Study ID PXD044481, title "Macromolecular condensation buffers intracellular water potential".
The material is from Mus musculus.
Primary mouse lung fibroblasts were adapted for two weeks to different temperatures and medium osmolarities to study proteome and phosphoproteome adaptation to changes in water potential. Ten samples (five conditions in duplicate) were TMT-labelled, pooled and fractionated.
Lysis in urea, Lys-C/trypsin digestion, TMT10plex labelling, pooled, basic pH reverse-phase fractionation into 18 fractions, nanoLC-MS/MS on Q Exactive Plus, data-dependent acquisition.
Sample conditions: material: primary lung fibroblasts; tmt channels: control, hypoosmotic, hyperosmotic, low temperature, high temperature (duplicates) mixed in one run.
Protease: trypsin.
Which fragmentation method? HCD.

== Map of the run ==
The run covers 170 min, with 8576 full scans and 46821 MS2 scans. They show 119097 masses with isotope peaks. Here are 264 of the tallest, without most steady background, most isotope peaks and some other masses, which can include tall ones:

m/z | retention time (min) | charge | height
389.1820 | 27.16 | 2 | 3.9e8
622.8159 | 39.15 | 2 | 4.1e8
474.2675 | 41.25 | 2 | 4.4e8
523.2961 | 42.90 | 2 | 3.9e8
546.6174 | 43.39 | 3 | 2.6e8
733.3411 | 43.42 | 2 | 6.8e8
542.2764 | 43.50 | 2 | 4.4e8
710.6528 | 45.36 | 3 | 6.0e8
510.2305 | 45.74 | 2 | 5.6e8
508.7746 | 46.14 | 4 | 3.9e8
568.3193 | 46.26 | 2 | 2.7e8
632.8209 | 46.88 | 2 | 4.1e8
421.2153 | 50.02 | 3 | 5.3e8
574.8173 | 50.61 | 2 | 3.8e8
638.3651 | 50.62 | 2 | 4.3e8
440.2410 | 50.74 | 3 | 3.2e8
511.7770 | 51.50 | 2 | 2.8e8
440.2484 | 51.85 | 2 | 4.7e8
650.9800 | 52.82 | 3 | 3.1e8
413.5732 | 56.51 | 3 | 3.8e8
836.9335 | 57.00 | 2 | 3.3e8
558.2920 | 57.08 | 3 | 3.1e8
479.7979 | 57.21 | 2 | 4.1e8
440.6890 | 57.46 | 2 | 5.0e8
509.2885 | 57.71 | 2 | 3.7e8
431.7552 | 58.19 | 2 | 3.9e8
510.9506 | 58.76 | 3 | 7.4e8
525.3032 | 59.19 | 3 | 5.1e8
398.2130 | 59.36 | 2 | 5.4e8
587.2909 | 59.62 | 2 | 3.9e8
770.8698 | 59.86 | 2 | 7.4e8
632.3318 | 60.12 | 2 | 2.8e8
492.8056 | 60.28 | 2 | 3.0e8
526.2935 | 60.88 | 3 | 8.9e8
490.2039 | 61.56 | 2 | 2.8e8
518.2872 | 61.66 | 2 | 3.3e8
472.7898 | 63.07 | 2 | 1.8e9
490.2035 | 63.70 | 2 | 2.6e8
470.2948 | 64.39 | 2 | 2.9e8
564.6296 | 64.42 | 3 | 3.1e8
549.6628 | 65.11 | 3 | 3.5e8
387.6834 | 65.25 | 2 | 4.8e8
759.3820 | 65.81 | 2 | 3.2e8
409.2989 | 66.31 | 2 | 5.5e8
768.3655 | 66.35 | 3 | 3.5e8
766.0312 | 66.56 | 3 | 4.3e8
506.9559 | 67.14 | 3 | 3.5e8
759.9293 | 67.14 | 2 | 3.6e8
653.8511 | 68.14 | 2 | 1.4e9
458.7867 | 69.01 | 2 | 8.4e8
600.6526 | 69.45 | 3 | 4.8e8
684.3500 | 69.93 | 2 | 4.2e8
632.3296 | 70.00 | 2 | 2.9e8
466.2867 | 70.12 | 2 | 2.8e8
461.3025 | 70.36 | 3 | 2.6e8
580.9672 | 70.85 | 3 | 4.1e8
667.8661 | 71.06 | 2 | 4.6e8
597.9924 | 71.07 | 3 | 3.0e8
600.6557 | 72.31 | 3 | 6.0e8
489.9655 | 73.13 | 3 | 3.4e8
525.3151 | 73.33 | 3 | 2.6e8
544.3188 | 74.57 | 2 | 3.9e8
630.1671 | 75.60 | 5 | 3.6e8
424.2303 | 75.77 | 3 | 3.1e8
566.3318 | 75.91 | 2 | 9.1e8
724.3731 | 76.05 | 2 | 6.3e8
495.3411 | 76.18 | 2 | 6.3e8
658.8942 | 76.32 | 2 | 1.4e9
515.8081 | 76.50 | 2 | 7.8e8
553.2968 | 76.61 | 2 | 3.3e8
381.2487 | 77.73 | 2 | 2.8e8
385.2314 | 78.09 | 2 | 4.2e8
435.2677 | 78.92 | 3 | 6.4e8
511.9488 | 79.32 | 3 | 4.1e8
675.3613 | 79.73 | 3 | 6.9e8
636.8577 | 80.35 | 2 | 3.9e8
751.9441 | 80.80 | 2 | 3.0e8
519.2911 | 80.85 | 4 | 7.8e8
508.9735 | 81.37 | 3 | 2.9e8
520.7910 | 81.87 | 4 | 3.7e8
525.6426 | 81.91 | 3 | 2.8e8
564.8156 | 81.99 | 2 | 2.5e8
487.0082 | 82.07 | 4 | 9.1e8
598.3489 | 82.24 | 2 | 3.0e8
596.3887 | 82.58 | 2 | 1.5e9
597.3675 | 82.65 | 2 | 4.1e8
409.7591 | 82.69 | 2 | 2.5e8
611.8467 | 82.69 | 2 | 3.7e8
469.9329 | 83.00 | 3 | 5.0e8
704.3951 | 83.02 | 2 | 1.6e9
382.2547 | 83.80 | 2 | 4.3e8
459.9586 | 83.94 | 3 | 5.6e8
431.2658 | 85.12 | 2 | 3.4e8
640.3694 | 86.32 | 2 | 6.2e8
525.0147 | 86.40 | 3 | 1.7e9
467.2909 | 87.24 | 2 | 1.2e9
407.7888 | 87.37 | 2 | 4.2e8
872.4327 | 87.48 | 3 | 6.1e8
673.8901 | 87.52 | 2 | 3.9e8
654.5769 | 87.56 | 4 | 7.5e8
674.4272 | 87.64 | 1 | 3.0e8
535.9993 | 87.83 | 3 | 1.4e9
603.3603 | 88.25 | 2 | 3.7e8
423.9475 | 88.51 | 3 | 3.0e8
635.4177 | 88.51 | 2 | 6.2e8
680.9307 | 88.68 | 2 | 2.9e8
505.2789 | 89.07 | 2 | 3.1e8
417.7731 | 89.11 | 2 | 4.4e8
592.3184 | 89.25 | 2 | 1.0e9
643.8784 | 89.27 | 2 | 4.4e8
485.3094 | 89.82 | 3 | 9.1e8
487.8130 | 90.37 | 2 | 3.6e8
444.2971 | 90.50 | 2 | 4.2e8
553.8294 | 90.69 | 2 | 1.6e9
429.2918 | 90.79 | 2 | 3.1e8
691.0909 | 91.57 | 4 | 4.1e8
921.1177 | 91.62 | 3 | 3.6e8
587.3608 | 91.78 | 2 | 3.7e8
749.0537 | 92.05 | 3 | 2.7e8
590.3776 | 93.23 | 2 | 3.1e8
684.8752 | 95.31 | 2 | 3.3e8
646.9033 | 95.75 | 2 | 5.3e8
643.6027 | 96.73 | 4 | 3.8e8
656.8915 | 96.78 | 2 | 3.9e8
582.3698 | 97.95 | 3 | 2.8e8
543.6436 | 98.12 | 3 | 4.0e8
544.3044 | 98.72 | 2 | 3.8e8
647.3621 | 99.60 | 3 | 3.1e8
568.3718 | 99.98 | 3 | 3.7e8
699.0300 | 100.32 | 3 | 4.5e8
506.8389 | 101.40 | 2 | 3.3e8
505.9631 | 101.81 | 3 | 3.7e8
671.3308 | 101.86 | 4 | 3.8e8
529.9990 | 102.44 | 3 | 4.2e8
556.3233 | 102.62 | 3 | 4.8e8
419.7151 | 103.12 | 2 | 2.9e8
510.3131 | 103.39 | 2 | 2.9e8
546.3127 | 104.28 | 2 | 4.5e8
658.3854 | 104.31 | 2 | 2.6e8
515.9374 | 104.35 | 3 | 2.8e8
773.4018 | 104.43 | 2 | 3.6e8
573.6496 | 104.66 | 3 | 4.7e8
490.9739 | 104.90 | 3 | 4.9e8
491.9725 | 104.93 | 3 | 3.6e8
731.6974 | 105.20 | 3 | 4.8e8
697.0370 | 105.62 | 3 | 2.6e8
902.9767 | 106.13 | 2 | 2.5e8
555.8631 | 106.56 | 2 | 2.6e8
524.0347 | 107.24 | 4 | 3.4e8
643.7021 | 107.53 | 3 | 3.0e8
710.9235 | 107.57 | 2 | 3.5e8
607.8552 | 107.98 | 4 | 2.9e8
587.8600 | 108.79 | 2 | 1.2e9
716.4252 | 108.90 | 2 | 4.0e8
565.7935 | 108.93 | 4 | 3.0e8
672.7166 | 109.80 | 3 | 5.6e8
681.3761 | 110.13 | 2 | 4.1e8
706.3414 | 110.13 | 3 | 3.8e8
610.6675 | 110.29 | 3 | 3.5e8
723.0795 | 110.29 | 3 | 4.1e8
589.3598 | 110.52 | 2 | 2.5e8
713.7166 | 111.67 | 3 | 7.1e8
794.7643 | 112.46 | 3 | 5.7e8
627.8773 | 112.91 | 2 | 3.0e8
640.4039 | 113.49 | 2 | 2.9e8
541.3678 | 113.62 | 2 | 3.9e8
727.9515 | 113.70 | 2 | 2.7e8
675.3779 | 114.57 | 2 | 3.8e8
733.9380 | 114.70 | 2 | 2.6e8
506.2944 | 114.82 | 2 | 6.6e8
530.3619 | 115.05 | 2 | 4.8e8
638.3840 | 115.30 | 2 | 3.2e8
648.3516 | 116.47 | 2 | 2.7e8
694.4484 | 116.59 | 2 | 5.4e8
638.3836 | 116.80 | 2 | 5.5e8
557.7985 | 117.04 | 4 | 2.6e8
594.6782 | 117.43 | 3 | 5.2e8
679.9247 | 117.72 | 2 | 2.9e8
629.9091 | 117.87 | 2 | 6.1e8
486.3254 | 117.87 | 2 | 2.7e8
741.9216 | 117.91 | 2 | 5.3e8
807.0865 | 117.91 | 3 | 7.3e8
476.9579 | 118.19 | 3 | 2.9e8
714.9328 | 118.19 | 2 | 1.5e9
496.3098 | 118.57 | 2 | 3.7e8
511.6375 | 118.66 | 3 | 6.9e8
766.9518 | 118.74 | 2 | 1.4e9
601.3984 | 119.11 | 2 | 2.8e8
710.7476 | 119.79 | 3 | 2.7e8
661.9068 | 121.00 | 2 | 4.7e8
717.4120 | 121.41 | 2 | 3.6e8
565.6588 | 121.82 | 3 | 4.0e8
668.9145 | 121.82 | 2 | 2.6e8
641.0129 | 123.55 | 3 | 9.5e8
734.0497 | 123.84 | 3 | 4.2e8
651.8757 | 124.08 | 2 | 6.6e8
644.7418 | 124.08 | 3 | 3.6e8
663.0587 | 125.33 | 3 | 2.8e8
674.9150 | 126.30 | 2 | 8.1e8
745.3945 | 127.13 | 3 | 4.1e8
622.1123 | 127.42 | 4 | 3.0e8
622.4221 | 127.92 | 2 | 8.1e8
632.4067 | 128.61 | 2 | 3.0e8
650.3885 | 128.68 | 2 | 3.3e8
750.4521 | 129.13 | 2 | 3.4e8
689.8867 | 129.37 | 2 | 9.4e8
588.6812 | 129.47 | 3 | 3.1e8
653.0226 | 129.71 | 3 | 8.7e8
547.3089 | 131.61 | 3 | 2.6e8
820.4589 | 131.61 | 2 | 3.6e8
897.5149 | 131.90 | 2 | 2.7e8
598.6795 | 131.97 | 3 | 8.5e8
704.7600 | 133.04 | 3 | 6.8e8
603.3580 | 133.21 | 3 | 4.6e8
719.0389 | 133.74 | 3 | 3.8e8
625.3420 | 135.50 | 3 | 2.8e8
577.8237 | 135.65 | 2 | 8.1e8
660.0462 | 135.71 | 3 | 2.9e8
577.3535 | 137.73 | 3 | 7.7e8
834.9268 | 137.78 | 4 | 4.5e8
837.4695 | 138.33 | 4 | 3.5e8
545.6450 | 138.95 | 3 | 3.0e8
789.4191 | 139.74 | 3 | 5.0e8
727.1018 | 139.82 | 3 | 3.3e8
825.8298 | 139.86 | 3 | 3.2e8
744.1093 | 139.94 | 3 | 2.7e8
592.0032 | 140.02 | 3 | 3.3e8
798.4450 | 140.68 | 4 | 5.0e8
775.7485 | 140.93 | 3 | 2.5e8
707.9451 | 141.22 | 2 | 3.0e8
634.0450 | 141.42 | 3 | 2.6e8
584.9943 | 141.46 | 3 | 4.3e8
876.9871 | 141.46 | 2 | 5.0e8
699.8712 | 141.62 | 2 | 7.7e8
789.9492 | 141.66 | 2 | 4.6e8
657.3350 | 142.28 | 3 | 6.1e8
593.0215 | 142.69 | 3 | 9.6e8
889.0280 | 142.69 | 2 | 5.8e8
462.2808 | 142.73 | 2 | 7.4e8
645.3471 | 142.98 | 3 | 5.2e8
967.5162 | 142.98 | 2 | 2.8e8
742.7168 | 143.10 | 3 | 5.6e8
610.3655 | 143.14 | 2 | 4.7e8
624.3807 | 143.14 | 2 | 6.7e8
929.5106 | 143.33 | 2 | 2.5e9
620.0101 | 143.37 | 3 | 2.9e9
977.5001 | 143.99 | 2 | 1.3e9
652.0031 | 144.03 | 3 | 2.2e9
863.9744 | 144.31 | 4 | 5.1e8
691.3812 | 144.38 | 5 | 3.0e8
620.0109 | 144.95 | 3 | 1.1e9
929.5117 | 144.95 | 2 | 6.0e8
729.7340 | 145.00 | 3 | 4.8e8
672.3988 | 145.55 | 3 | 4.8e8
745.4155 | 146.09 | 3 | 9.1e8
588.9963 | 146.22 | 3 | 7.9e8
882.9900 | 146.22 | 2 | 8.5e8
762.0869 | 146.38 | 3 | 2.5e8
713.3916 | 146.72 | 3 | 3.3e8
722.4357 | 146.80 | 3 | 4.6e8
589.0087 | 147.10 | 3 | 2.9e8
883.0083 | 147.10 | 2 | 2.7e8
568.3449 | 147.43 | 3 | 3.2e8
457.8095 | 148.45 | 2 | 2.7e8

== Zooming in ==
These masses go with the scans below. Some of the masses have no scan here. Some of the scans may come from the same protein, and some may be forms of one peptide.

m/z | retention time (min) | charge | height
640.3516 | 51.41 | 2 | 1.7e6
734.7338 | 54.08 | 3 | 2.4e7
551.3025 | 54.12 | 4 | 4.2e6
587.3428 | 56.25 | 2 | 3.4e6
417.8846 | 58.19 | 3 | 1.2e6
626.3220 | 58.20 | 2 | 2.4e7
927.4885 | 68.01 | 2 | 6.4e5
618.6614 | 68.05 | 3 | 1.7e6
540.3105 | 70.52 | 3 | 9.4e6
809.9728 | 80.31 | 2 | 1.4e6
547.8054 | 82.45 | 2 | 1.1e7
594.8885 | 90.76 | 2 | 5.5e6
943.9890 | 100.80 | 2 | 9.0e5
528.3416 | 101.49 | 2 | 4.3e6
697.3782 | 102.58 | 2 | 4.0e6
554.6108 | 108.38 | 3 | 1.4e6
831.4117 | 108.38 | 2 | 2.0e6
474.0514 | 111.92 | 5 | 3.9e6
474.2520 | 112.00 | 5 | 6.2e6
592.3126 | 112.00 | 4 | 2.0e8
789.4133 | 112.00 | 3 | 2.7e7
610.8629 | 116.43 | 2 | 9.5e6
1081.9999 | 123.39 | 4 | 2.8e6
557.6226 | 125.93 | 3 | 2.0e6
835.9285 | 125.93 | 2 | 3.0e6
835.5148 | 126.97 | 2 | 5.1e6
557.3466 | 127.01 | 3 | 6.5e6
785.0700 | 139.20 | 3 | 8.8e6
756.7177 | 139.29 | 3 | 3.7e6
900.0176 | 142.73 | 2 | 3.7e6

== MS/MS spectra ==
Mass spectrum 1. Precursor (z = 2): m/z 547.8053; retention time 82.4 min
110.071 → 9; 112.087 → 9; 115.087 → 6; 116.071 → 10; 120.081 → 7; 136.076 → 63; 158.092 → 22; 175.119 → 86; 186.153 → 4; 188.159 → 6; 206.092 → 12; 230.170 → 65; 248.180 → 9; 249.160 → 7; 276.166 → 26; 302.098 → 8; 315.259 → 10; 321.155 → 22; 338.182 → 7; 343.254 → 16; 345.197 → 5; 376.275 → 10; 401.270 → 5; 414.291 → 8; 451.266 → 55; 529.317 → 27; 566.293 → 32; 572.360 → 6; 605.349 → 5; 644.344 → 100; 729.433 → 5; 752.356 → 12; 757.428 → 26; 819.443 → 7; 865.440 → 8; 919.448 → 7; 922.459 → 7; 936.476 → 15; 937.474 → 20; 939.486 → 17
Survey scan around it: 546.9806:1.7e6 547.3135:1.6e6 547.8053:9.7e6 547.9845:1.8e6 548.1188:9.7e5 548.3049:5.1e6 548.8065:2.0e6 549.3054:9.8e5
Explained peaks: 112.087 is R-NH3 immonium | 136.076 is Y immonium | 158.092 is y1-NH3 | 175.119 is y1 | 230.170 is tag ion | 302.098 is ADD internal | 315.259 is a1 | 321.155 is y2-NH3 | 338.182 is y2 | 343.254 is b1 | 414.291 is b2 | 451.266 is y3 | 529.317 is b3 | 566.293 is y4 | 644.344 is b4 | 729.433 is a5 | 752.356 is y6 | 757.428 is b5
Peptide call: [+229.1629]-LADDLYR
Estimated probability: 0.99
Next best: -
From: Attractin (Atrn, Q9WU60)

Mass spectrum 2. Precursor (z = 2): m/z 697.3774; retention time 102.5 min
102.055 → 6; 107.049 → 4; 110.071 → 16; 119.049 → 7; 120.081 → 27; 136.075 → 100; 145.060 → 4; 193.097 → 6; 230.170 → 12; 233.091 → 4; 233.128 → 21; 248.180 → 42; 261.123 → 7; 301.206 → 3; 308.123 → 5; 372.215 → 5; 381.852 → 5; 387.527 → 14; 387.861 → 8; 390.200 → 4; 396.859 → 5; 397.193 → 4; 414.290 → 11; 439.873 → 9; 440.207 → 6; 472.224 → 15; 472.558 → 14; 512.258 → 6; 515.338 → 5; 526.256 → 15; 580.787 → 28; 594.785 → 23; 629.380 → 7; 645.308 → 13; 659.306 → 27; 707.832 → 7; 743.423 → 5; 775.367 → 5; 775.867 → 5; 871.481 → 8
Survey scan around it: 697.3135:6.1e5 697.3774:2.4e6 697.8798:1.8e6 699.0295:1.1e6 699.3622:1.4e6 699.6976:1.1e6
Explained peaks: 102.055 is E immonium | 136.075 is Y immonium | 230.170 is tag ion | 301.206 is b1 | 414.290 is b2 | 515.338 is b3 | 629.380 is b4 | 743.423 is b5 | 871.481 is b6
Peptide call: [+229.1629]-AITNNQYEIV
Estimated probability: 0.99
Next best: -
From: Tetraspanin-6 (Tspan6, O70401)

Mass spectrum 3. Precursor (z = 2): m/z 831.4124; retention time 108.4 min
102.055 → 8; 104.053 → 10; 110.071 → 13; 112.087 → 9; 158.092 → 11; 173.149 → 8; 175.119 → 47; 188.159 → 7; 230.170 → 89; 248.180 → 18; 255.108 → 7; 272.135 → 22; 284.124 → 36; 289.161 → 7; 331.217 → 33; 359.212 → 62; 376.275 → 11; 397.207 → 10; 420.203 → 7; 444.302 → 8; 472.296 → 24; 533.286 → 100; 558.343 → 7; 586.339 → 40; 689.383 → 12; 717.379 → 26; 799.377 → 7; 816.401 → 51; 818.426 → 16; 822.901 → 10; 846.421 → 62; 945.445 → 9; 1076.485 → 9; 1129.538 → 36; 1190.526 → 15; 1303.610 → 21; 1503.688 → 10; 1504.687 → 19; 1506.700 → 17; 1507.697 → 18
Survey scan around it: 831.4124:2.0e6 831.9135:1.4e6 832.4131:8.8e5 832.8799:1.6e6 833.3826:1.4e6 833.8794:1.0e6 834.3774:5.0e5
Explained peaks: 102.055 is E immonium | 104.053 is M immonium | 112.087 is R-NH3 immonium | 158.092 is y1-NH3 | 175.119 is y1 | 230.170 is tag ion | 272.135 is y2-NH3 | 284.124 is PAD internal | 289.161 is y2 | 331.217 is a1 | 359.212 is b1 | 397.207 is PADL internal | 420.203 is y3 | 444.302 is a2 | 472.296 is b2 | 533.286 is y4 | 558.343 is a3 | 586.339 is b3 | 689.383 is a4 | 717.379 is b4 | 799.377 is y7-NH3 | 816.401 is y7 | 818.426 is a5 | 822.901 is precursor-NH3^2 | 846.421 is b5 | 945.445 is y8 | 1076.485 is y9 | 1129.538 is b8 | 1190.526 is y10 | 1303.610 is y11
Peptide call: [+229.1629]-ELNMEPADLMNR
Estimated probability: 0.99
Next best: -
From: cGMP-specific 3',5'-cyclic phosphodiesterase (Pde5a, Q8CG03)

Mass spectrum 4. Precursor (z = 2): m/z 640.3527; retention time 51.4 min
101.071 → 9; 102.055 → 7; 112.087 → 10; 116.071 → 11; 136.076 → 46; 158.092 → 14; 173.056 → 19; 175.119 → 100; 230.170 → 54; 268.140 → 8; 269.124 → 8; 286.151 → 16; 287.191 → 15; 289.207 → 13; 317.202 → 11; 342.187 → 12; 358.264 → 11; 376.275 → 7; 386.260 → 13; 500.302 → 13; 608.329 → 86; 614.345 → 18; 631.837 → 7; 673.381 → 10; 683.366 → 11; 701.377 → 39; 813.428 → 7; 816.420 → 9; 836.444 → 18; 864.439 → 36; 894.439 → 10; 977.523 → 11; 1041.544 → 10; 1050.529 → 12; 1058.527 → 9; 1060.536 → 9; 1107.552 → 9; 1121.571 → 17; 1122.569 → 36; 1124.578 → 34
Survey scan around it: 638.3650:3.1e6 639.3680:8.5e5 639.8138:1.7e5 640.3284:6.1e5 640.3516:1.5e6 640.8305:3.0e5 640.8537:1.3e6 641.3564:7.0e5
Explained peaks: 101.071 is Q immonium | 112.087 is R-NH3 immonium | 136.076 is Y immonium | 158.092 is y1-NH3 | 175.119 is y1 | 230.170 is tag ion | 286.151 is y2-NH3 | 287.191 is b1 | 358.264 is a2 | 386.260 is b2 | 500.302 is b3 | 614.345 is b4 | 631.837 is precursor-NH3^2 | 673.381 is a5 | 683.366 is b5-H2O | 701.377 is b5 | 836.444 is a6 | 864.439 is b6 | 894.439 is y7 | 977.523 is b7
Peptide call: [+229.1629]-GVNNSYIQR
Estimated probability: 0.99
Next best: -
From: cGMP-specific 3',5'-cyclic phosphodiesterase (Pde5a, Q8CG03)

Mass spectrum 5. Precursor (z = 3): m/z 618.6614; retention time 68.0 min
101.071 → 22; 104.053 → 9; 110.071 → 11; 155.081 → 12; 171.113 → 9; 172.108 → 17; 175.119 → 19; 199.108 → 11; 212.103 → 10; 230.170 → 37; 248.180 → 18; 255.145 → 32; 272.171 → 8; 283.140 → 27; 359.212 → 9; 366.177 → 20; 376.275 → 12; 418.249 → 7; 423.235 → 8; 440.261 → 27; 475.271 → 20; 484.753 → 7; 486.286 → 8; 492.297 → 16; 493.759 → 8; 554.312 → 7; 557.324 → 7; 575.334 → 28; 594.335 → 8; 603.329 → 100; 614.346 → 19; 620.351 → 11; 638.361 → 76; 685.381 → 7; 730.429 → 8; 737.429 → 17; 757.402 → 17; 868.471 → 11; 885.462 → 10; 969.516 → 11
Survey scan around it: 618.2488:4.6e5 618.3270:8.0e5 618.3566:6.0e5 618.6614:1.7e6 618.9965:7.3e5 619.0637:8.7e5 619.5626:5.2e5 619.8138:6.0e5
Explained peaks: 101.071 is Q immonium | 104.053 is M immonium | 155.081 is PG internal | 171.113 is PT-CO internal | 172.108 is y3^2 | 175.119 is y1 | 199.108 is PT internal | 230.170 is tag ion | 255.145 is y2-NH3 | 272.171 is y2 | 283.140 is GQP internal | 418.249 is b2 | 423.235 is y4-NH3 | 440.261 is y4 | 475.271 is b3 | 575.334 is a4 | 603.329 is b4 | 620.351 is y6-H2O | 638.361 is y6 | 737.429 is y7 | 757.402 is b6 | 868.471 is y8 | 885.462 is b7 | 969.516 is y9
Peptide call: [+229.1629]-STGQPGQTMVPTPAPR
Estimated probability: 0.99
Next best: -
From: EH domain binding protein 1-like 1 (Ehbp1l1, E9QP49)

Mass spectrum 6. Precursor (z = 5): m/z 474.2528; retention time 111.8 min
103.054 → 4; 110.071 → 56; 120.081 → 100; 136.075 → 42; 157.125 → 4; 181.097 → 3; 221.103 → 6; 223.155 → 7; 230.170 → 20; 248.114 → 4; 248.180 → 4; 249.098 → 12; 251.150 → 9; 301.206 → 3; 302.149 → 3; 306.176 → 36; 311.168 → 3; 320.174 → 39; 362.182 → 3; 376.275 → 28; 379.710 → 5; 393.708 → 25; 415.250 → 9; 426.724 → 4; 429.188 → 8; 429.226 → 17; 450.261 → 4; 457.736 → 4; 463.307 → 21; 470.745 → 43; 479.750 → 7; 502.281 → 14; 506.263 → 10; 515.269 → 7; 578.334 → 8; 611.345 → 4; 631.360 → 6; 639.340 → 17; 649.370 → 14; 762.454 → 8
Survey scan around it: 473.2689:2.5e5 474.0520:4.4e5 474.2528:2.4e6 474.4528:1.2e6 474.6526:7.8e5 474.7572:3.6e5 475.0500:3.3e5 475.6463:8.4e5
Explained peaks: 110.071 is H immonium | 120.081 is F immonium | 136.075 is Y immonium | 223.155 is y2-H2O^2 | 230.170 is tag ion | 251.150 is HL internal | 301.206 is b1 | 311.168 is b4-H2O^2 | 320.174 is b4^2 | 376.275 is y1 | 393.708 is b5^2 | 415.250 is b2 | 429.188 is YQH internal | 429.226 is b6^2 | 450.261 is y6^2 | 463.307 is y2 | 470.745 is b7-H2O^2 | 479.750 is b7^2 | 502.281 is b3 | 506.263 is b8-H2O^2 | 515.269 is b8^2 | 578.334 is y3 | 611.345 is a4 | 631.360 is y4-H2O | 639.340 is b4 | 649.370 is y4 | 762.454 is y5
Peptide call: [+229.1629]-ANSHFATAFYQHLADSK[+229.1629] picked at isotope +1
Estimated probability: 0.99
Next best: -
From: Antithrombin-III (SERPINC1, P41361, Bos taurus), a common contaminant

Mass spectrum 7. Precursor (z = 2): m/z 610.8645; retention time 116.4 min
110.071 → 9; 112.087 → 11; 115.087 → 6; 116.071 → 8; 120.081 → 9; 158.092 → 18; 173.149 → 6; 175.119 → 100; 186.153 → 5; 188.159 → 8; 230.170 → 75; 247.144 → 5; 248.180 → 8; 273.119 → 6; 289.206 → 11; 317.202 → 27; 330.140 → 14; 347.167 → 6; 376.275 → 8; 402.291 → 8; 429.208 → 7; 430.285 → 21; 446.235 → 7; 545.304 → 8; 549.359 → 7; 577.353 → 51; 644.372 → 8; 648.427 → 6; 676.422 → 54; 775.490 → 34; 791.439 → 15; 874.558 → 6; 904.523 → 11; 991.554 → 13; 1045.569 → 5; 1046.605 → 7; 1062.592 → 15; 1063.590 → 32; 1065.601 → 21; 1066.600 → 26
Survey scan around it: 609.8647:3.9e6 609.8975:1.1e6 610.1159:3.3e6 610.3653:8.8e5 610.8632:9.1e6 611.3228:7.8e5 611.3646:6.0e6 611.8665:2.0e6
Explained peaks: 112.087 is R-NH3 immonium | 120.081 is F immonium | 158.092 is y1-NH3 | 175.119 is y1 | 230.170 is tag ion | 247.144 is FV internal | 273.119 is y2-NH3 | 289.206 is a1 | 317.202 is b1 | 330.140 is y3-NH3 | 347.167 is y3 | 402.291 is a2 | 429.208 is y4-NH3 | 430.285 is b2 | 446.235 is y4 | 545.304 is y5 | 549.359 is a3 | 577.353 is b3 | 644.372 is y6 | 648.427 is a4 | 676.422 is b4 | 775.490 is b5 | 791.439 is y7 | 874.558 is b6 | 904.523 is y8 | 1046.605 is b8
Peptide call: [+229.1629]-SLFVVVGDR
Estimated probability: 0.99
Next best: -
From: RNA cytidine acetyltransferase (Nat10, Q8K224)

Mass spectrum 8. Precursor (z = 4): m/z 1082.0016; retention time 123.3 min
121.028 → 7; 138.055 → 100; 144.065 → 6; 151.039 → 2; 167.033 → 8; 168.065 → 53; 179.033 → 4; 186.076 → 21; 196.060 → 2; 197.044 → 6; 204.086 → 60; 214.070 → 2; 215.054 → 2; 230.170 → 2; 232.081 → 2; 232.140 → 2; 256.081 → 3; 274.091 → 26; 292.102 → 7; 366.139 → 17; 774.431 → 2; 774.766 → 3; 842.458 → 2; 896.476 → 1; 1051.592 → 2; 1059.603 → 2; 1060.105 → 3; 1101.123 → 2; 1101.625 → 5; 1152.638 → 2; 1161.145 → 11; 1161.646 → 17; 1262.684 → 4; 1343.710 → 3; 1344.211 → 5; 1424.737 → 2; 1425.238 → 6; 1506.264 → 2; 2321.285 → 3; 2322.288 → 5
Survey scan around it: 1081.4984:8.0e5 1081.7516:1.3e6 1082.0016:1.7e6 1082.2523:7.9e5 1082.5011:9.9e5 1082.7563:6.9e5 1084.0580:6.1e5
Explained peaks: no ion series assigned
Peptide call: unknown

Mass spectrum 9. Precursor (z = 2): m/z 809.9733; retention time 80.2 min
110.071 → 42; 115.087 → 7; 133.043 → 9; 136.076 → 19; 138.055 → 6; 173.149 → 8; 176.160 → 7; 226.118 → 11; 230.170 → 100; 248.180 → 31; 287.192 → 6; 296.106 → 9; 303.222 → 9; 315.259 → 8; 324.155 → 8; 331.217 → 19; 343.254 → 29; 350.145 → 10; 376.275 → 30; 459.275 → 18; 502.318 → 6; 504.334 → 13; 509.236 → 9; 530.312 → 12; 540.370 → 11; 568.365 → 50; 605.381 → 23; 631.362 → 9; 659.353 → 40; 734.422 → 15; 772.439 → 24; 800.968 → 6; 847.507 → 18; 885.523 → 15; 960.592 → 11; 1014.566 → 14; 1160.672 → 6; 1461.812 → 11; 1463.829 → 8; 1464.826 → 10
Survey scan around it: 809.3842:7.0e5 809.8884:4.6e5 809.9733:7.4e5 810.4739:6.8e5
Explained peaks: 230.170 is tag ion | 303.222 is a1 | 331.217 is b1 | 376.275 is y1 | 459.275 is b2 | 502.318 is a3 | 504.334 is y2 | 530.312 is b3 | 605.381 is y3 | 631.362 is a4 | 659.353 is b4 | 734.422 is y4 | 772.439 is b5 | 800.968 is precursor-H2O^2 | 847.507 is y5 | 885.523 is b6 | 960.592 is y6 | 1014.566 is b7 | 1160.672 is y8
Peptide call: [+229.1629]-TQAEILETQK[+229.1629]
Estimated probability: 0.99
Next best: -
From: EH domain binding protein 1-like 1 (Ehbp1l1, E9QP49)

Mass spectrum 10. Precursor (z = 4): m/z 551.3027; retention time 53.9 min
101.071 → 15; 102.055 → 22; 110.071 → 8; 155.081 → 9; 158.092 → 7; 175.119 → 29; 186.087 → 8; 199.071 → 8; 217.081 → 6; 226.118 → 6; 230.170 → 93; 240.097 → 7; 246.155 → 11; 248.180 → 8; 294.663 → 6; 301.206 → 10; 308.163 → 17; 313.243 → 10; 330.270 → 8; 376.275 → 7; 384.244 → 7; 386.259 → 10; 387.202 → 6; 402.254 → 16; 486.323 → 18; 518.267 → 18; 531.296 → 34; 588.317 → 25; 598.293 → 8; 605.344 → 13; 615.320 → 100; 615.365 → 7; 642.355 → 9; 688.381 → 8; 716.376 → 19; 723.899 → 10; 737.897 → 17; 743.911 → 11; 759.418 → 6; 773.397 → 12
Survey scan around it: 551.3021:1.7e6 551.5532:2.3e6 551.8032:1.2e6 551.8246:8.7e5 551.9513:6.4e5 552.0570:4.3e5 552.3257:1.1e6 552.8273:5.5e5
Explained peaks: 101.071 is Q immonium | 102.055 is E immonium | 155.081 is PG internal | 158.092 is y1-NH3 | 175.119 is y1 | 186.087 is GQ internal | 199.071 is SE-H2O internal | 217.081 is SE internal | 226.118 is PGA internal | 230.170 is tag ion | 301.206 is b1 | 308.163 is y6^2 | 384.244 is b2-H2O | 402.254 is b2 | 486.323 is QK[+229.1629] internal | 518.267 is y5 | 531.296 is b3 | 588.317 is b4 | 598.293 is y6-NH3 | 615.320 is y6 | 615.365 is EQK[+229.1629] internal | 688.381 is a5 | 716.376 is b5 | 737.897 is b10^2 | 743.911 is y12^2 | 773.397 is b6
Peptide call: [+229.1629]-ATEGQGSEQK[+229.1629]IPGATNR
Estimated probability: 0.99
Next best: -
From: Antithrombin-III (SERPINC1, P41361, Bos taurus), a common contaminant

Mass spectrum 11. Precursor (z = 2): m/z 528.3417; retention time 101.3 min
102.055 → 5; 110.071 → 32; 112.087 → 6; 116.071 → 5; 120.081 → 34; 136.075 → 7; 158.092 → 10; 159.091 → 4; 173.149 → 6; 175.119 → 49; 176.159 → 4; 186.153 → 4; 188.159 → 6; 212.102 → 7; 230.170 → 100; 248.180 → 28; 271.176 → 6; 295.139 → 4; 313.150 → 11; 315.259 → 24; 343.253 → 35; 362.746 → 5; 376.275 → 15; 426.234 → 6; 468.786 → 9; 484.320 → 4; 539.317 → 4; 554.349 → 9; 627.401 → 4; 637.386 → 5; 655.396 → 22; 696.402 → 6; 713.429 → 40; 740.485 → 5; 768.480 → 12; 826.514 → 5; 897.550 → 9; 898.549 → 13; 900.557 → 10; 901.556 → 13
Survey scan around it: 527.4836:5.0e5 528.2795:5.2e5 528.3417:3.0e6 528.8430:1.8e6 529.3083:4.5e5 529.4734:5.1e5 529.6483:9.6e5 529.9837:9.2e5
Explained peaks: 112.087 is R-NH3 immonium | 158.092 is y1-NH3 | 175.119 is y1 | 230.170 is tag ion | 271.176 is y2-NH3 | 295.139 is PNT-H2O internal | 313.150 is PNT internal | 315.259 is a1 | 343.253 is b1 | 426.234 is PNTL internal | 484.320 is y4-H2O | 539.317 is PNTLL internal | 554.349 is b3 | 627.401 is a4 | 637.386 is b4-H2O | 655.396 is b4 | 696.402 is y6-NH3 | 713.429 is y6 | 740.485 is a5 | 768.480 is b5
Peptide call: [+229.1629]-LPNTLLR
Estimated probability: 0.98
Next best: -
From: Ankyrin repeat domain-containing protein 40 (Ankrd40, Q5SUE8)

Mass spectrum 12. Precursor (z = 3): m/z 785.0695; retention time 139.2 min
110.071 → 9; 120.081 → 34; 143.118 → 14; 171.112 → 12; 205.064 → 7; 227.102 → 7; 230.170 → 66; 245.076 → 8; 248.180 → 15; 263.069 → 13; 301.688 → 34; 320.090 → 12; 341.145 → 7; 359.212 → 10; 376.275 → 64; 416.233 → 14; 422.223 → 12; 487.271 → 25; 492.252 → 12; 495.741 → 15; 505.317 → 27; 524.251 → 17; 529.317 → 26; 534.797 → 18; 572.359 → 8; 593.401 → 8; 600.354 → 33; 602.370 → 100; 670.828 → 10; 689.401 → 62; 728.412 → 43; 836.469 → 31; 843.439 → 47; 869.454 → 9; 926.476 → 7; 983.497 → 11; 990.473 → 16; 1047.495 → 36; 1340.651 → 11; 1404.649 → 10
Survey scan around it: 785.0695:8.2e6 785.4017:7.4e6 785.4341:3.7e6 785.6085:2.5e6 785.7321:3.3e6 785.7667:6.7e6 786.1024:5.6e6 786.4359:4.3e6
Explained peaks: 120.081 is F immonium | 143.118 is GL-CO internal | 171.112 is GL internal | 205.064 is M[+15.9949]G internal | 227.102 is PE internal | 230.170 is tag ion | 245.076 is ED internal | 263.069 is DM[+15.9949] internal | 301.688 is y3^2 | 320.090 is DM[+15.9949]G internal | 359.212 is b1 | 376.275 is y1 | 487.271 is b2 | 505.317 is y2 | 572.359 is a3 | 600.354 is b3 | 602.370 is y3 | 689.401 is y4 | 728.412 is b4 | 836.469 is y5 | 843.439 is b5 | 926.476 is b6-CH4SO | 983.497 is b7-CH4SO | 990.473 is b6 | 1047.495 is b7 | 1340.651 is b10-CH4SO | 1404.649 is b10
Peptide call: [+229.1629]-EQLQDM[+15.9949]GLEDLFSPEK[+229.1629]
Estimated probability: 0.99
Next best: -
From: Antithrombin-III (SERPINC1, P41361, Bos taurus), a common contaminant

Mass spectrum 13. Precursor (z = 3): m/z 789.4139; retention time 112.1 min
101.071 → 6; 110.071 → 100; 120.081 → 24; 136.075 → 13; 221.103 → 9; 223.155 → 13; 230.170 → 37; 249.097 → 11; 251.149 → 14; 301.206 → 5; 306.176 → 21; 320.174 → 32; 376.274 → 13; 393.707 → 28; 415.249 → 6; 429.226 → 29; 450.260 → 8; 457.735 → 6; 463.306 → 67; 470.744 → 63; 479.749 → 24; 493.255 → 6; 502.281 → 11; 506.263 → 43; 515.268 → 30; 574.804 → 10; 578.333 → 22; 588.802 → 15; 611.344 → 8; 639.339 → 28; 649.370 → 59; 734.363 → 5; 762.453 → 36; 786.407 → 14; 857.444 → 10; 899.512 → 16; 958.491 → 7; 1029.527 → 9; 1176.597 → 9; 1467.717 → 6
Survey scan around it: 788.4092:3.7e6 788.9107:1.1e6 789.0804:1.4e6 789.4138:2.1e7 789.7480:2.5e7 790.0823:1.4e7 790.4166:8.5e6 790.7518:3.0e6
Explained peaks: 101.071 is Q immonium | 110.071 is H immonium | 120.081 is F immonium | 136.075 is Y immonium | 223.155 is y2-H2O^2 | 230.170 is tag ion | 251.149 is HL internal | 301.206 is b1 | 320.174 is b4^2 | 376.274 is y1 | 393.707 is b5^2 | 415.249 is b2 | 429.226 is b6^2 | 450.260 is y6^2 | 463.306 is y2 | 470.744 is b7-H2O^2 | 479.749 is b7^2 | 502.281 is b3 | 506.263 is b8-H2O^2 | 515.268 is b8^2 | 578.333 is y3 | 588.802 is b9^2 | 611.344 is a4 | 639.339 is b4 | 649.370 is y4 | 734.363 is b11^2 | 762.453 is y5 | 786.407 is b5 | 857.444 is b6 | 899.512 is y6 | 958.491 is b7 | 1029.527 is b8 | 1176.597 is b9 | 1467.717 is b11
Peptide call: [+229.1629]-ANSHFATAFYQHLADSK[+229.1629]
Estimated probability: 0.99
Next best: -
From: Antithrombin-III (SERPINC1, P41361, Bos taurus), a common contaminant

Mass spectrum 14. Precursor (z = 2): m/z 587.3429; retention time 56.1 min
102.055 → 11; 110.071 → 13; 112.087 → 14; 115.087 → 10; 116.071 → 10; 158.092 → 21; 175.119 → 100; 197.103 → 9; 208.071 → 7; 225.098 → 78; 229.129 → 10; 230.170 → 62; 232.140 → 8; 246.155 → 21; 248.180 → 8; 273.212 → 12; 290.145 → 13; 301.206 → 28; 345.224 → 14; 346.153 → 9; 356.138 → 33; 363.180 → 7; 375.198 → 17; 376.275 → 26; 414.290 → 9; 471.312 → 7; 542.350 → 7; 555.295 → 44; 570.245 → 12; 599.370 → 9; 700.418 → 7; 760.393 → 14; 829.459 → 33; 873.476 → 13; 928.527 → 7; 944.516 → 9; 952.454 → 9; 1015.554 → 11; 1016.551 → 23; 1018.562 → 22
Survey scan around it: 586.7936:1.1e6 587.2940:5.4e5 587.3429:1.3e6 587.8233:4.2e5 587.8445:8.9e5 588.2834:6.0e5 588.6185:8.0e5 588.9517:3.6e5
Explained peaks: 102.055 is E immonium | 112.087 is R-NH3 immonium | 158.092 is y1-NH3 | 175.119 is y1 | 229.129 is y2-NH3 | 230.170 is tag ion | 246.155 is y2 | 273.212 is a1 | 301.206 is b1 | 345.224 is y3 | 414.290 is b2 | 471.312 is b3 | 542.350 is b4 | 599.370 is b5 | 700.418 is b6 | 760.393 is y8 | 829.459 is b7 | 873.476 is y9 | 928.527 is b8
Peptide call: [+229.1629]-ALGAGTEVAR
Estimated probability: 0.99
Next best: -
From: EH domain binding protein 1-like 1 (Ehbp1l1, E9QP49)

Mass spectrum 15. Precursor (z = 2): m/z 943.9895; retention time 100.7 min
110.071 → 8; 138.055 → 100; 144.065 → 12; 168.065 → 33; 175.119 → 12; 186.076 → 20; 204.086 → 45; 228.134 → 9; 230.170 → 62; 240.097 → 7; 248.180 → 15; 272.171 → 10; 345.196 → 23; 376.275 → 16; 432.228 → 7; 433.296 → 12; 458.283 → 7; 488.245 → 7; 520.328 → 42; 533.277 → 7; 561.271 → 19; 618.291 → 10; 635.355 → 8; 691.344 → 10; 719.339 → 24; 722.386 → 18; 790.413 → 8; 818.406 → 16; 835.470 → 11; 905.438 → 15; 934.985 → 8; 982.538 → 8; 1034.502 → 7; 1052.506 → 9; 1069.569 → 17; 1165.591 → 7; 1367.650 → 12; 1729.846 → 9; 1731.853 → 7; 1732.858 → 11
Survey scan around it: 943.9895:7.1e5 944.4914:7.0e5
Explained peaks: 230.170 is tag ion | 345.196 is b1 | 376.275 is y1 | 432.228 is b2 | 433.296 is y2 | 520.328 is y3 | 533.277 is a3 | 561.271 is b3 | 618.291 is b4 | 635.355 is y4 | 691.344 is a5 | 719.339 is b5 | 722.386 is y5 | 790.413 is a6 | 818.406 is b6 | 835.470 is y6 | 905.438 is b7 | 934.985 is precursor-H2O^2 | 982.538 is y7 | 1034.502 is b8-H2O | 1052.506 is b8 | 1069.569 is y8 | 1165.591 is b9 | 1367.650 is b11
Peptide call: [+229.1629]-DSEGTVSFLSDSGK[+229.1629]
Estimated probability: 0.99
Next best: -
From: cGMP-specific 3',5'-cyclic phosphodiesterase (Pde5a, Q8CG03)

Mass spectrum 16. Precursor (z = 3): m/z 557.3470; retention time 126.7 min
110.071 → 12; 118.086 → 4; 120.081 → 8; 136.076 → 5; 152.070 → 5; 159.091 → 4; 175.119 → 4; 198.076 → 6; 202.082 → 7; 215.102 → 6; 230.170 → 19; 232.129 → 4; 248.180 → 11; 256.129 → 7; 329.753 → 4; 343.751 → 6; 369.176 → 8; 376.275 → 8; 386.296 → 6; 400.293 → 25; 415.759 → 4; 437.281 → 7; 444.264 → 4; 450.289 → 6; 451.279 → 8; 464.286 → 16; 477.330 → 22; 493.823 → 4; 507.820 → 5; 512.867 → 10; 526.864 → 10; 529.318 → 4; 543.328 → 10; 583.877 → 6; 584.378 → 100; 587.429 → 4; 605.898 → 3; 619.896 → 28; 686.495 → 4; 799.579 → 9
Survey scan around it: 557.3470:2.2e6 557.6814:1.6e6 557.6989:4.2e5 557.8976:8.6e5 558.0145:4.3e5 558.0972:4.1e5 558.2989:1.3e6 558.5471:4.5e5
Explained peaks: 118.086 is y1 | 202.082 is SN internal | 215.102 is y2-NH3 | 230.170 is tag ion | 232.129 is y2 | 343.751 is b2^2 | 369.176 is PGVD internal | 400.293 is b3^2 | 477.330 is b5^2 | 526.864 is b6^2 | 584.378 is b7^2 | 587.429 is b1 | 619.896 is b8^2 | 686.495 is b2 | 799.579 is b3
Peptide call: [+229.1629]-K[+229.1629]VLPGVDALSNV
Estimated probability: 0.99
Next best: -
From: Phosphoglycerate kinase 1 (Pgk1, P09411)

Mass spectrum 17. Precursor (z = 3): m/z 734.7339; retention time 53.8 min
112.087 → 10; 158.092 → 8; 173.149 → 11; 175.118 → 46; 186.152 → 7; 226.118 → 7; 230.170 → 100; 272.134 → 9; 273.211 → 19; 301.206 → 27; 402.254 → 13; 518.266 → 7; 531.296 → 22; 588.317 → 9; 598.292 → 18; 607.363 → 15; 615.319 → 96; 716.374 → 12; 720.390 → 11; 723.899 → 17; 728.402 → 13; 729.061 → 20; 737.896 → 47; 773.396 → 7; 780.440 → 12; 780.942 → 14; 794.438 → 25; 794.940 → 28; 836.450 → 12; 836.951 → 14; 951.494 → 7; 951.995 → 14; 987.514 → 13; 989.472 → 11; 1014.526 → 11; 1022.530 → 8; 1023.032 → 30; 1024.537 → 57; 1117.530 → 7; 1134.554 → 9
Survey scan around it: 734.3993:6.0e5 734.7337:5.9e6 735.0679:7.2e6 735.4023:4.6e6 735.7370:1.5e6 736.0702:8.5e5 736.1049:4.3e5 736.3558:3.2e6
Same neutral mass as scan 10, at another charge and at about the same time. The peaks in common include scan 10's b3, b4, b5, b6, b10^2, y1, y5 and y6.
Explained peaks: 112.087 is R-NH3 immonium | 158.092 is y1-NH3 | 175.118 is y1 | 226.118 is PGA internal | 230.170 is tag ion | 272.134 is y2-NH3 | 273.211 is a1 | 301.206 is b1 | 402.254 is b2 | 518.266 is y5 | 531.296 is b3 | 588.317 is b4 | 598.292 is y6-NH3 | 607.363 is y9^2 | 615.319 is y6 | 716.374 is b5 | 728.402 is y7 | 729.061 is precursor-NH3^3 | 737.896 is b10^2 | 773.396 is b6 | 794.438 is b11^2 | 794.940 is b11^2 M+1 | 836.450 is y14^2 | 836.951 is y14^2 M+1 | 951.494 is y16^2 | 951.995 is y16^2 M+1 | 989.472 is b8 | 1117.530 is b9
Peptide call: [+229.1629]-ATEGQGSEQK[+229.1629]IPGATNR
Estimated probability: 0.99
Next best: -
From: Antithrombin-III (SERPINC1, P41361, Bos taurus), a common contaminant

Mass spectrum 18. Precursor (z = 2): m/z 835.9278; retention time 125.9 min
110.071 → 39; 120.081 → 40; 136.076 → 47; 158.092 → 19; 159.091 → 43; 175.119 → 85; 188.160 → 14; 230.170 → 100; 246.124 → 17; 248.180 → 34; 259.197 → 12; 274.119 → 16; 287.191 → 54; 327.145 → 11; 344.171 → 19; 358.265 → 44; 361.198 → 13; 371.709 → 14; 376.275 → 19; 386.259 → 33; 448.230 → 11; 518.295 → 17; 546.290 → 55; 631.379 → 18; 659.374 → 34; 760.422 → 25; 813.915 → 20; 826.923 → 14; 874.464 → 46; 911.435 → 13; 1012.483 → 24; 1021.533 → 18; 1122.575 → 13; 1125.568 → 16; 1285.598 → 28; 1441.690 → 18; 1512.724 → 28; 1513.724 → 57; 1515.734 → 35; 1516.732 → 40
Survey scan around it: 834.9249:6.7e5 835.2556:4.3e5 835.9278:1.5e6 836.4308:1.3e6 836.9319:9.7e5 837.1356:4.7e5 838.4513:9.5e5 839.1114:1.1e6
Explained peaks: 120.081 is F immonium | 158.092 is y1-NH3 | 159.091 is W immonium | 175.119 is y1 | 230.170 is tag ion | 246.124 is SW-CO internal | 259.197 is a1 | 274.119 is SW internal | 287.191 is b1 | 344.171 is y2-NH3 | 358.265 is a2 | 361.198 is y2 | 386.259 is b2 | 448.230 is y3 | 518.295 is a3 | 546.290 is b3 | 631.379 is a4 | 659.374 is b4 | 760.422 is b5 | 826.923 is precursor-H2O^2 | 874.464 is b6 | 911.435 is y7 | 1012.483 is y8 | 1021.533 is b7 | 1122.575 is b8 | 1125.568 is y9 | 1285.598 is y10
Peptide call: [+229.1629]-GVC[+57.0215]ITNFTTSWR
Estimated probability: 0.99
Next best: -
From: EH domain binding protein 1-like 1 (Ehbp1l1, E9QP49)

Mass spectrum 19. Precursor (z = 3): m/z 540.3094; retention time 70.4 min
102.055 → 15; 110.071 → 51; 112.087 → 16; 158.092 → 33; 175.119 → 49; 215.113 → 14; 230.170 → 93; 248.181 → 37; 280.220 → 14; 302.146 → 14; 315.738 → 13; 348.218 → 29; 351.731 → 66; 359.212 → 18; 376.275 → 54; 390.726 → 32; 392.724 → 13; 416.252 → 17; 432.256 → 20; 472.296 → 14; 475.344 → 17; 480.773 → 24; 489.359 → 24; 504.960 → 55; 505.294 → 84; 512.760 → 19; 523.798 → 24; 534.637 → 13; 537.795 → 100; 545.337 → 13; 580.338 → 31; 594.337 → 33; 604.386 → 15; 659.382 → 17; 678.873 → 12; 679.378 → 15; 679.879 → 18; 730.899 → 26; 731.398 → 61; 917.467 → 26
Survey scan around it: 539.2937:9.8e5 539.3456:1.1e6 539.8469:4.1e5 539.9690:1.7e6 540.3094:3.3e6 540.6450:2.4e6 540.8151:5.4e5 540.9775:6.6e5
Explained peaks: 102.055 is E immonium | 112.087 is R-NH3 immonium | 158.092 is y1-NH3 | 175.119 is y1 | 215.113 is y2-NH3 | 230.170 is tag ion | 302.146 is y3-NH3 | 351.731 is b2^2 | 416.252 is b3^2 | 432.256 is y4 | 480.773 is b4^2 | 534.637 is precursor-NH3^3 | 537.795 is b5^2 | 545.337 is y5 | 594.337 is b6^2 | 659.382 is y6 | 917.467 is y8
Peptide call: [+229.1629]-K[+229.1629]DEENILSGR
Estimated probability: 0.99
Next best: -
From: GPALPP motifs-containing protein 1 (Gpalpp1, Q69ZC8)

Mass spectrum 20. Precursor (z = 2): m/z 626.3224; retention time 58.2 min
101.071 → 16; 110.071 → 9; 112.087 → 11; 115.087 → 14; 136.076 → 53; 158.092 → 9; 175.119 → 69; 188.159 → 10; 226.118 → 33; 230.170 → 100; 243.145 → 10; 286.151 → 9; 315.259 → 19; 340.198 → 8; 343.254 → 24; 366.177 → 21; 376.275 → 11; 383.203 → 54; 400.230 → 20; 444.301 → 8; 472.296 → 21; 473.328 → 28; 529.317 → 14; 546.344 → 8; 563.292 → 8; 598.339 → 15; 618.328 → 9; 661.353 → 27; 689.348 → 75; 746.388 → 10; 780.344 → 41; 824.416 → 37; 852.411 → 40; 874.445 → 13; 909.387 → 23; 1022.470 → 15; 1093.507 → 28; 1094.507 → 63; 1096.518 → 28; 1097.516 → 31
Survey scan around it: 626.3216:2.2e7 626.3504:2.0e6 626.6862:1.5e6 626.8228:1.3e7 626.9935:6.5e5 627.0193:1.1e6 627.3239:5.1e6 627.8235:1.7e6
Explained peaks: 101.071 is Q immonium | 112.087 is R-NH3 immonium | 136.076 is Y immonium | 158.092 is y1-NH3 | 175.119 is y1 | 226.118 is PQ internal | 230.170 is tag ion | 286.151 is y2-NH3 | 315.259 is a1 | 343.254 is b1 | 383.203 is y3-NH3 | 400.230 is y3 | 444.301 is a2 | 472.296 is b2 | 529.317 is b3 | 563.292 is y4 | 661.353 is a4 | 689.348 is b4 | 780.344 is y6 | 824.416 is a5 | 852.411 is b5 | 909.387 is y7
Peptide call: [+229.1629]-LEGC[+57.0215]YPQR
Estimated probability: 0.99
Next best: -
From: Tetraspanin-6 (Tspan6, O70401)

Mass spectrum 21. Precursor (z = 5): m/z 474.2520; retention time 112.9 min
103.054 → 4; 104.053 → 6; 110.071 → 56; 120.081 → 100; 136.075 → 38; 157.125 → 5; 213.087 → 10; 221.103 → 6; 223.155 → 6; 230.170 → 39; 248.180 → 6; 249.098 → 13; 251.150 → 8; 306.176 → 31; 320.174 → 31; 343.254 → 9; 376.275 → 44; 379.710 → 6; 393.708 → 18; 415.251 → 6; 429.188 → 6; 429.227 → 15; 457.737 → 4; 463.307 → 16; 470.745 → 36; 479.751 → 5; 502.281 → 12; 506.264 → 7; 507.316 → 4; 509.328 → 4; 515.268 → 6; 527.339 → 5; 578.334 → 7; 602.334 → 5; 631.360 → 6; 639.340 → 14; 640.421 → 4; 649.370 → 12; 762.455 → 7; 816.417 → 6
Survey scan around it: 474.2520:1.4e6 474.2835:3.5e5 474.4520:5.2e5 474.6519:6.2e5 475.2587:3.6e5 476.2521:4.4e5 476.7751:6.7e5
Explained peaks: 110.071 is H immonium | 120.081 is F immonium | 136.075 is Y immonium | 223.155 is y2-H2O^2 | 230.170 is tag ion | 251.150 is HL internal | 320.174 is b4^2 | 376.275 is y1 | 393.708 is b5^2 | 415.251 is b2 | 429.188 is YQH internal | 429.227 is b6^2 | 463.307 is y2 | 470.745 is b7-H2O^2 | 479.751 is b7^2 | 502.281 is b3 | 506.264 is b8-H2O^2 | 515.268 is b8^2 | 578.334 is y3 | 631.360 is y4-H2O | 639.340 is b4 | 649.370 is y4 | 762.455 is y5
Peptide call: [+229.1629]-ANSHFATAFYQHLADSK[+229.1629] picked at isotope +1
Estimated probability: 0.99
Next best: -
From: Antithrombin-III (SERPINC1, P41361, Bos taurus), a common contaminant

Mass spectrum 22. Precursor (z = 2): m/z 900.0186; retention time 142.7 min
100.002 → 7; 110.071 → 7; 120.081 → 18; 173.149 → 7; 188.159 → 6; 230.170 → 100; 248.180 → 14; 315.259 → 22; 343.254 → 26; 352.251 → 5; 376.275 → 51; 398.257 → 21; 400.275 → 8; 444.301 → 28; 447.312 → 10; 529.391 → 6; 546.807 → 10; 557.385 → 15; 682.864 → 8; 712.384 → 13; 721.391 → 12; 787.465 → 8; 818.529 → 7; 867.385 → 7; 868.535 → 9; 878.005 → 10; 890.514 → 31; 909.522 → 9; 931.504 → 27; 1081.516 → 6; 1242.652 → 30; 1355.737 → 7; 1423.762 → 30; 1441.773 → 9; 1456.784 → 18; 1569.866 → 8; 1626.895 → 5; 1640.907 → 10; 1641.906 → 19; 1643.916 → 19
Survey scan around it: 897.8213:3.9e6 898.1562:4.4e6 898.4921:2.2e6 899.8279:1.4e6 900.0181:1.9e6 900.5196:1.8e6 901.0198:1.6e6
Explained peaks: 120.081 is F immonium | 230.170 is tag ion | 315.259 is a1 | 343.254 is b1 | 376.275 is y1 | 444.301 is b2 | 529.391 is a3 | 557.385 is b3 | 890.514 is b6 | 909.522 is y6 | 1242.652 is y9 | 1355.737 is y10 | 1423.762 is b11 | 1456.784 is y11
Peptide call: [+229.1629]-ITLPVDFVTADK[+229.1629], carrying a sodium ion in place of a proton (+21.982 Da) at an undetermined site
Estimated probability: 0.40
Next best: -
From: Phosphoglycerate kinase 1 (Pgk1, P09411), if the peptide is right

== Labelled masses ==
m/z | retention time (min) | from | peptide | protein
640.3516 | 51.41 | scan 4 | [+229.1629]-GVNNSYIQR | Pde5a
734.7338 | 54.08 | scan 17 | [+229.1629]-ATEGQGSEQK[+229.1629]IPGATNR | SERPINC1 of Bos taurus, a contaminant
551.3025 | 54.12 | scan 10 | [+229.1629]-ATEGQGSEQK[+229.1629]IPGATNR | SERPINC1 of Bos taurus, a contaminant
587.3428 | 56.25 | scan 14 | [+229.1629]-ALGAGTEVAR | Ehbp1l1
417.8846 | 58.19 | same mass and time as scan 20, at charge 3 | [+229.1629]-LEGC[+57.0215]YPQR | Tspan6
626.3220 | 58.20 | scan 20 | [+229.1629]-LEGC[+57.0215]YPQR | Tspan6
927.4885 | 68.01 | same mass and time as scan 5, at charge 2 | [+229.1629]-STGQPGQTMVPTPAPR | Ehbp1l1
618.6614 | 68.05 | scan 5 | [+229.1629]-STGQPGQTMVPTPAPR | Ehbp1l1
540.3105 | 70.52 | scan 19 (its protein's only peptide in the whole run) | [+229.1629]-K[+229.1629]DEENILSGR | Gpalpp1 (rests on one peptide)
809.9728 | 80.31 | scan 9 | [+229.1629]-TQAEILETQK[+229.1629] | Ehbp1l1
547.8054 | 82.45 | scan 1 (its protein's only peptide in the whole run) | [+229.1629]-LADDLYR | Atrn (rests on one peptide)
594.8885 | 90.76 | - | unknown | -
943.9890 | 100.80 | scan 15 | [+229.1629]-DSEGTVSFLSDSGK[+229.1629] | Pde5a
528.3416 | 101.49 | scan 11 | [+229.1629]-LPNTLLR | Ankrd40
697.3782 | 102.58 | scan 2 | [+229.1629]-AITNNQYEIV | Tspan6
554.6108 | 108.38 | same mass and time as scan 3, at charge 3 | [+229.1629]-ELNMEPADLMNR | Pde5a
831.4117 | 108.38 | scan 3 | [+229.1629]-ELNMEPADLMNR | Pde5a
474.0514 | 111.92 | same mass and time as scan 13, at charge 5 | [+229.1629]-ANSHFATAFYQHLADSK[+229.1629] | SERPINC1 of Bos taurus, a contaminant
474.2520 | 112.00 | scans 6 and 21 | [+229.1629]-ANSHFATAFYQHLADSK[+229.1629] picked at isotope +1 | SERPINC1 of Bos taurus, a contaminant
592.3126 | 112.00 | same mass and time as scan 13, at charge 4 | [+229.1629]-ANSHFATAFYQHLADSK[+229.1629] | SERPINC1 of Bos taurus, a contaminant
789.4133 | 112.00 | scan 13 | [+229.1629]-ANSHFATAFYQHLADSK[+229.1629] | SERPINC1 of Bos taurus, a contaminant
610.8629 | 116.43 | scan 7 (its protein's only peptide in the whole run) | [+229.1629]-SLFVVVGDR | Nat10 (rests on one peptide)
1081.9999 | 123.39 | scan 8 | unknown | -
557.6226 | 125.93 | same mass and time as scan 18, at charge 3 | [+229.1629]-GVC[+57.0215]ITNFTTSWR | Ehbp1l1
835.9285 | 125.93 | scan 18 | [+229.1629]-GVC[+57.0215]ITNFTTSWR | Ehbp1l1
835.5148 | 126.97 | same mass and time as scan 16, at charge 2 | [+229.1629]-K[+229.1629]VLPGVDALSNV | Pgk1
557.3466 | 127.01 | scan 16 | [+229.1629]-K[+229.1629]VLPGVDALSNV | Pgk1
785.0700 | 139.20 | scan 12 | [+229.1629]-EQLQDM[+15.9949]GLEDLFSPEK[+229.1629] | SERPINC1 of Bos taurus, a contaminant
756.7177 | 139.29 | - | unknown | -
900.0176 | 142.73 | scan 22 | [+229.1629]-ITLPVDFVTADK[+229.1629] plus a sodium ion in place of a proton (+21.982 Da), site not determined (only a guess) | Pgk1, if the peptide is right

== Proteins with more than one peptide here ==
- Scans 2 and 20: 2 peptides of Tetraspanin-6 (Tspan6, O70401). These scans cover residues 180-187 and 236-245 of its 245 residues.
- Scans 3, 4 and 15: 3 peptides of cGMP-specific 3',5'-cyclic phosphodiesterase (Pde5a, Q8CG03). These scans cover residues 107-120, 649-657 and 786-797 of its 865 residues.
- Scans 5, 9, 14 and 18: 4 peptides of EH domain binding protein 1-like 1 (Ehbp1l1, E9QP49). These scans cover residues 290-305, 685-694, 849-858 and 1229-1240 of its 1718 residues.
- Scans 6, 10, 12, 13, 17 and 21: 3 peptides of Antithrombin-III (SERPINC1, P41361, Bos taurus), a common contaminant. These scans cover residues 63-79, 87-103 and 366-381 of its 465 residues.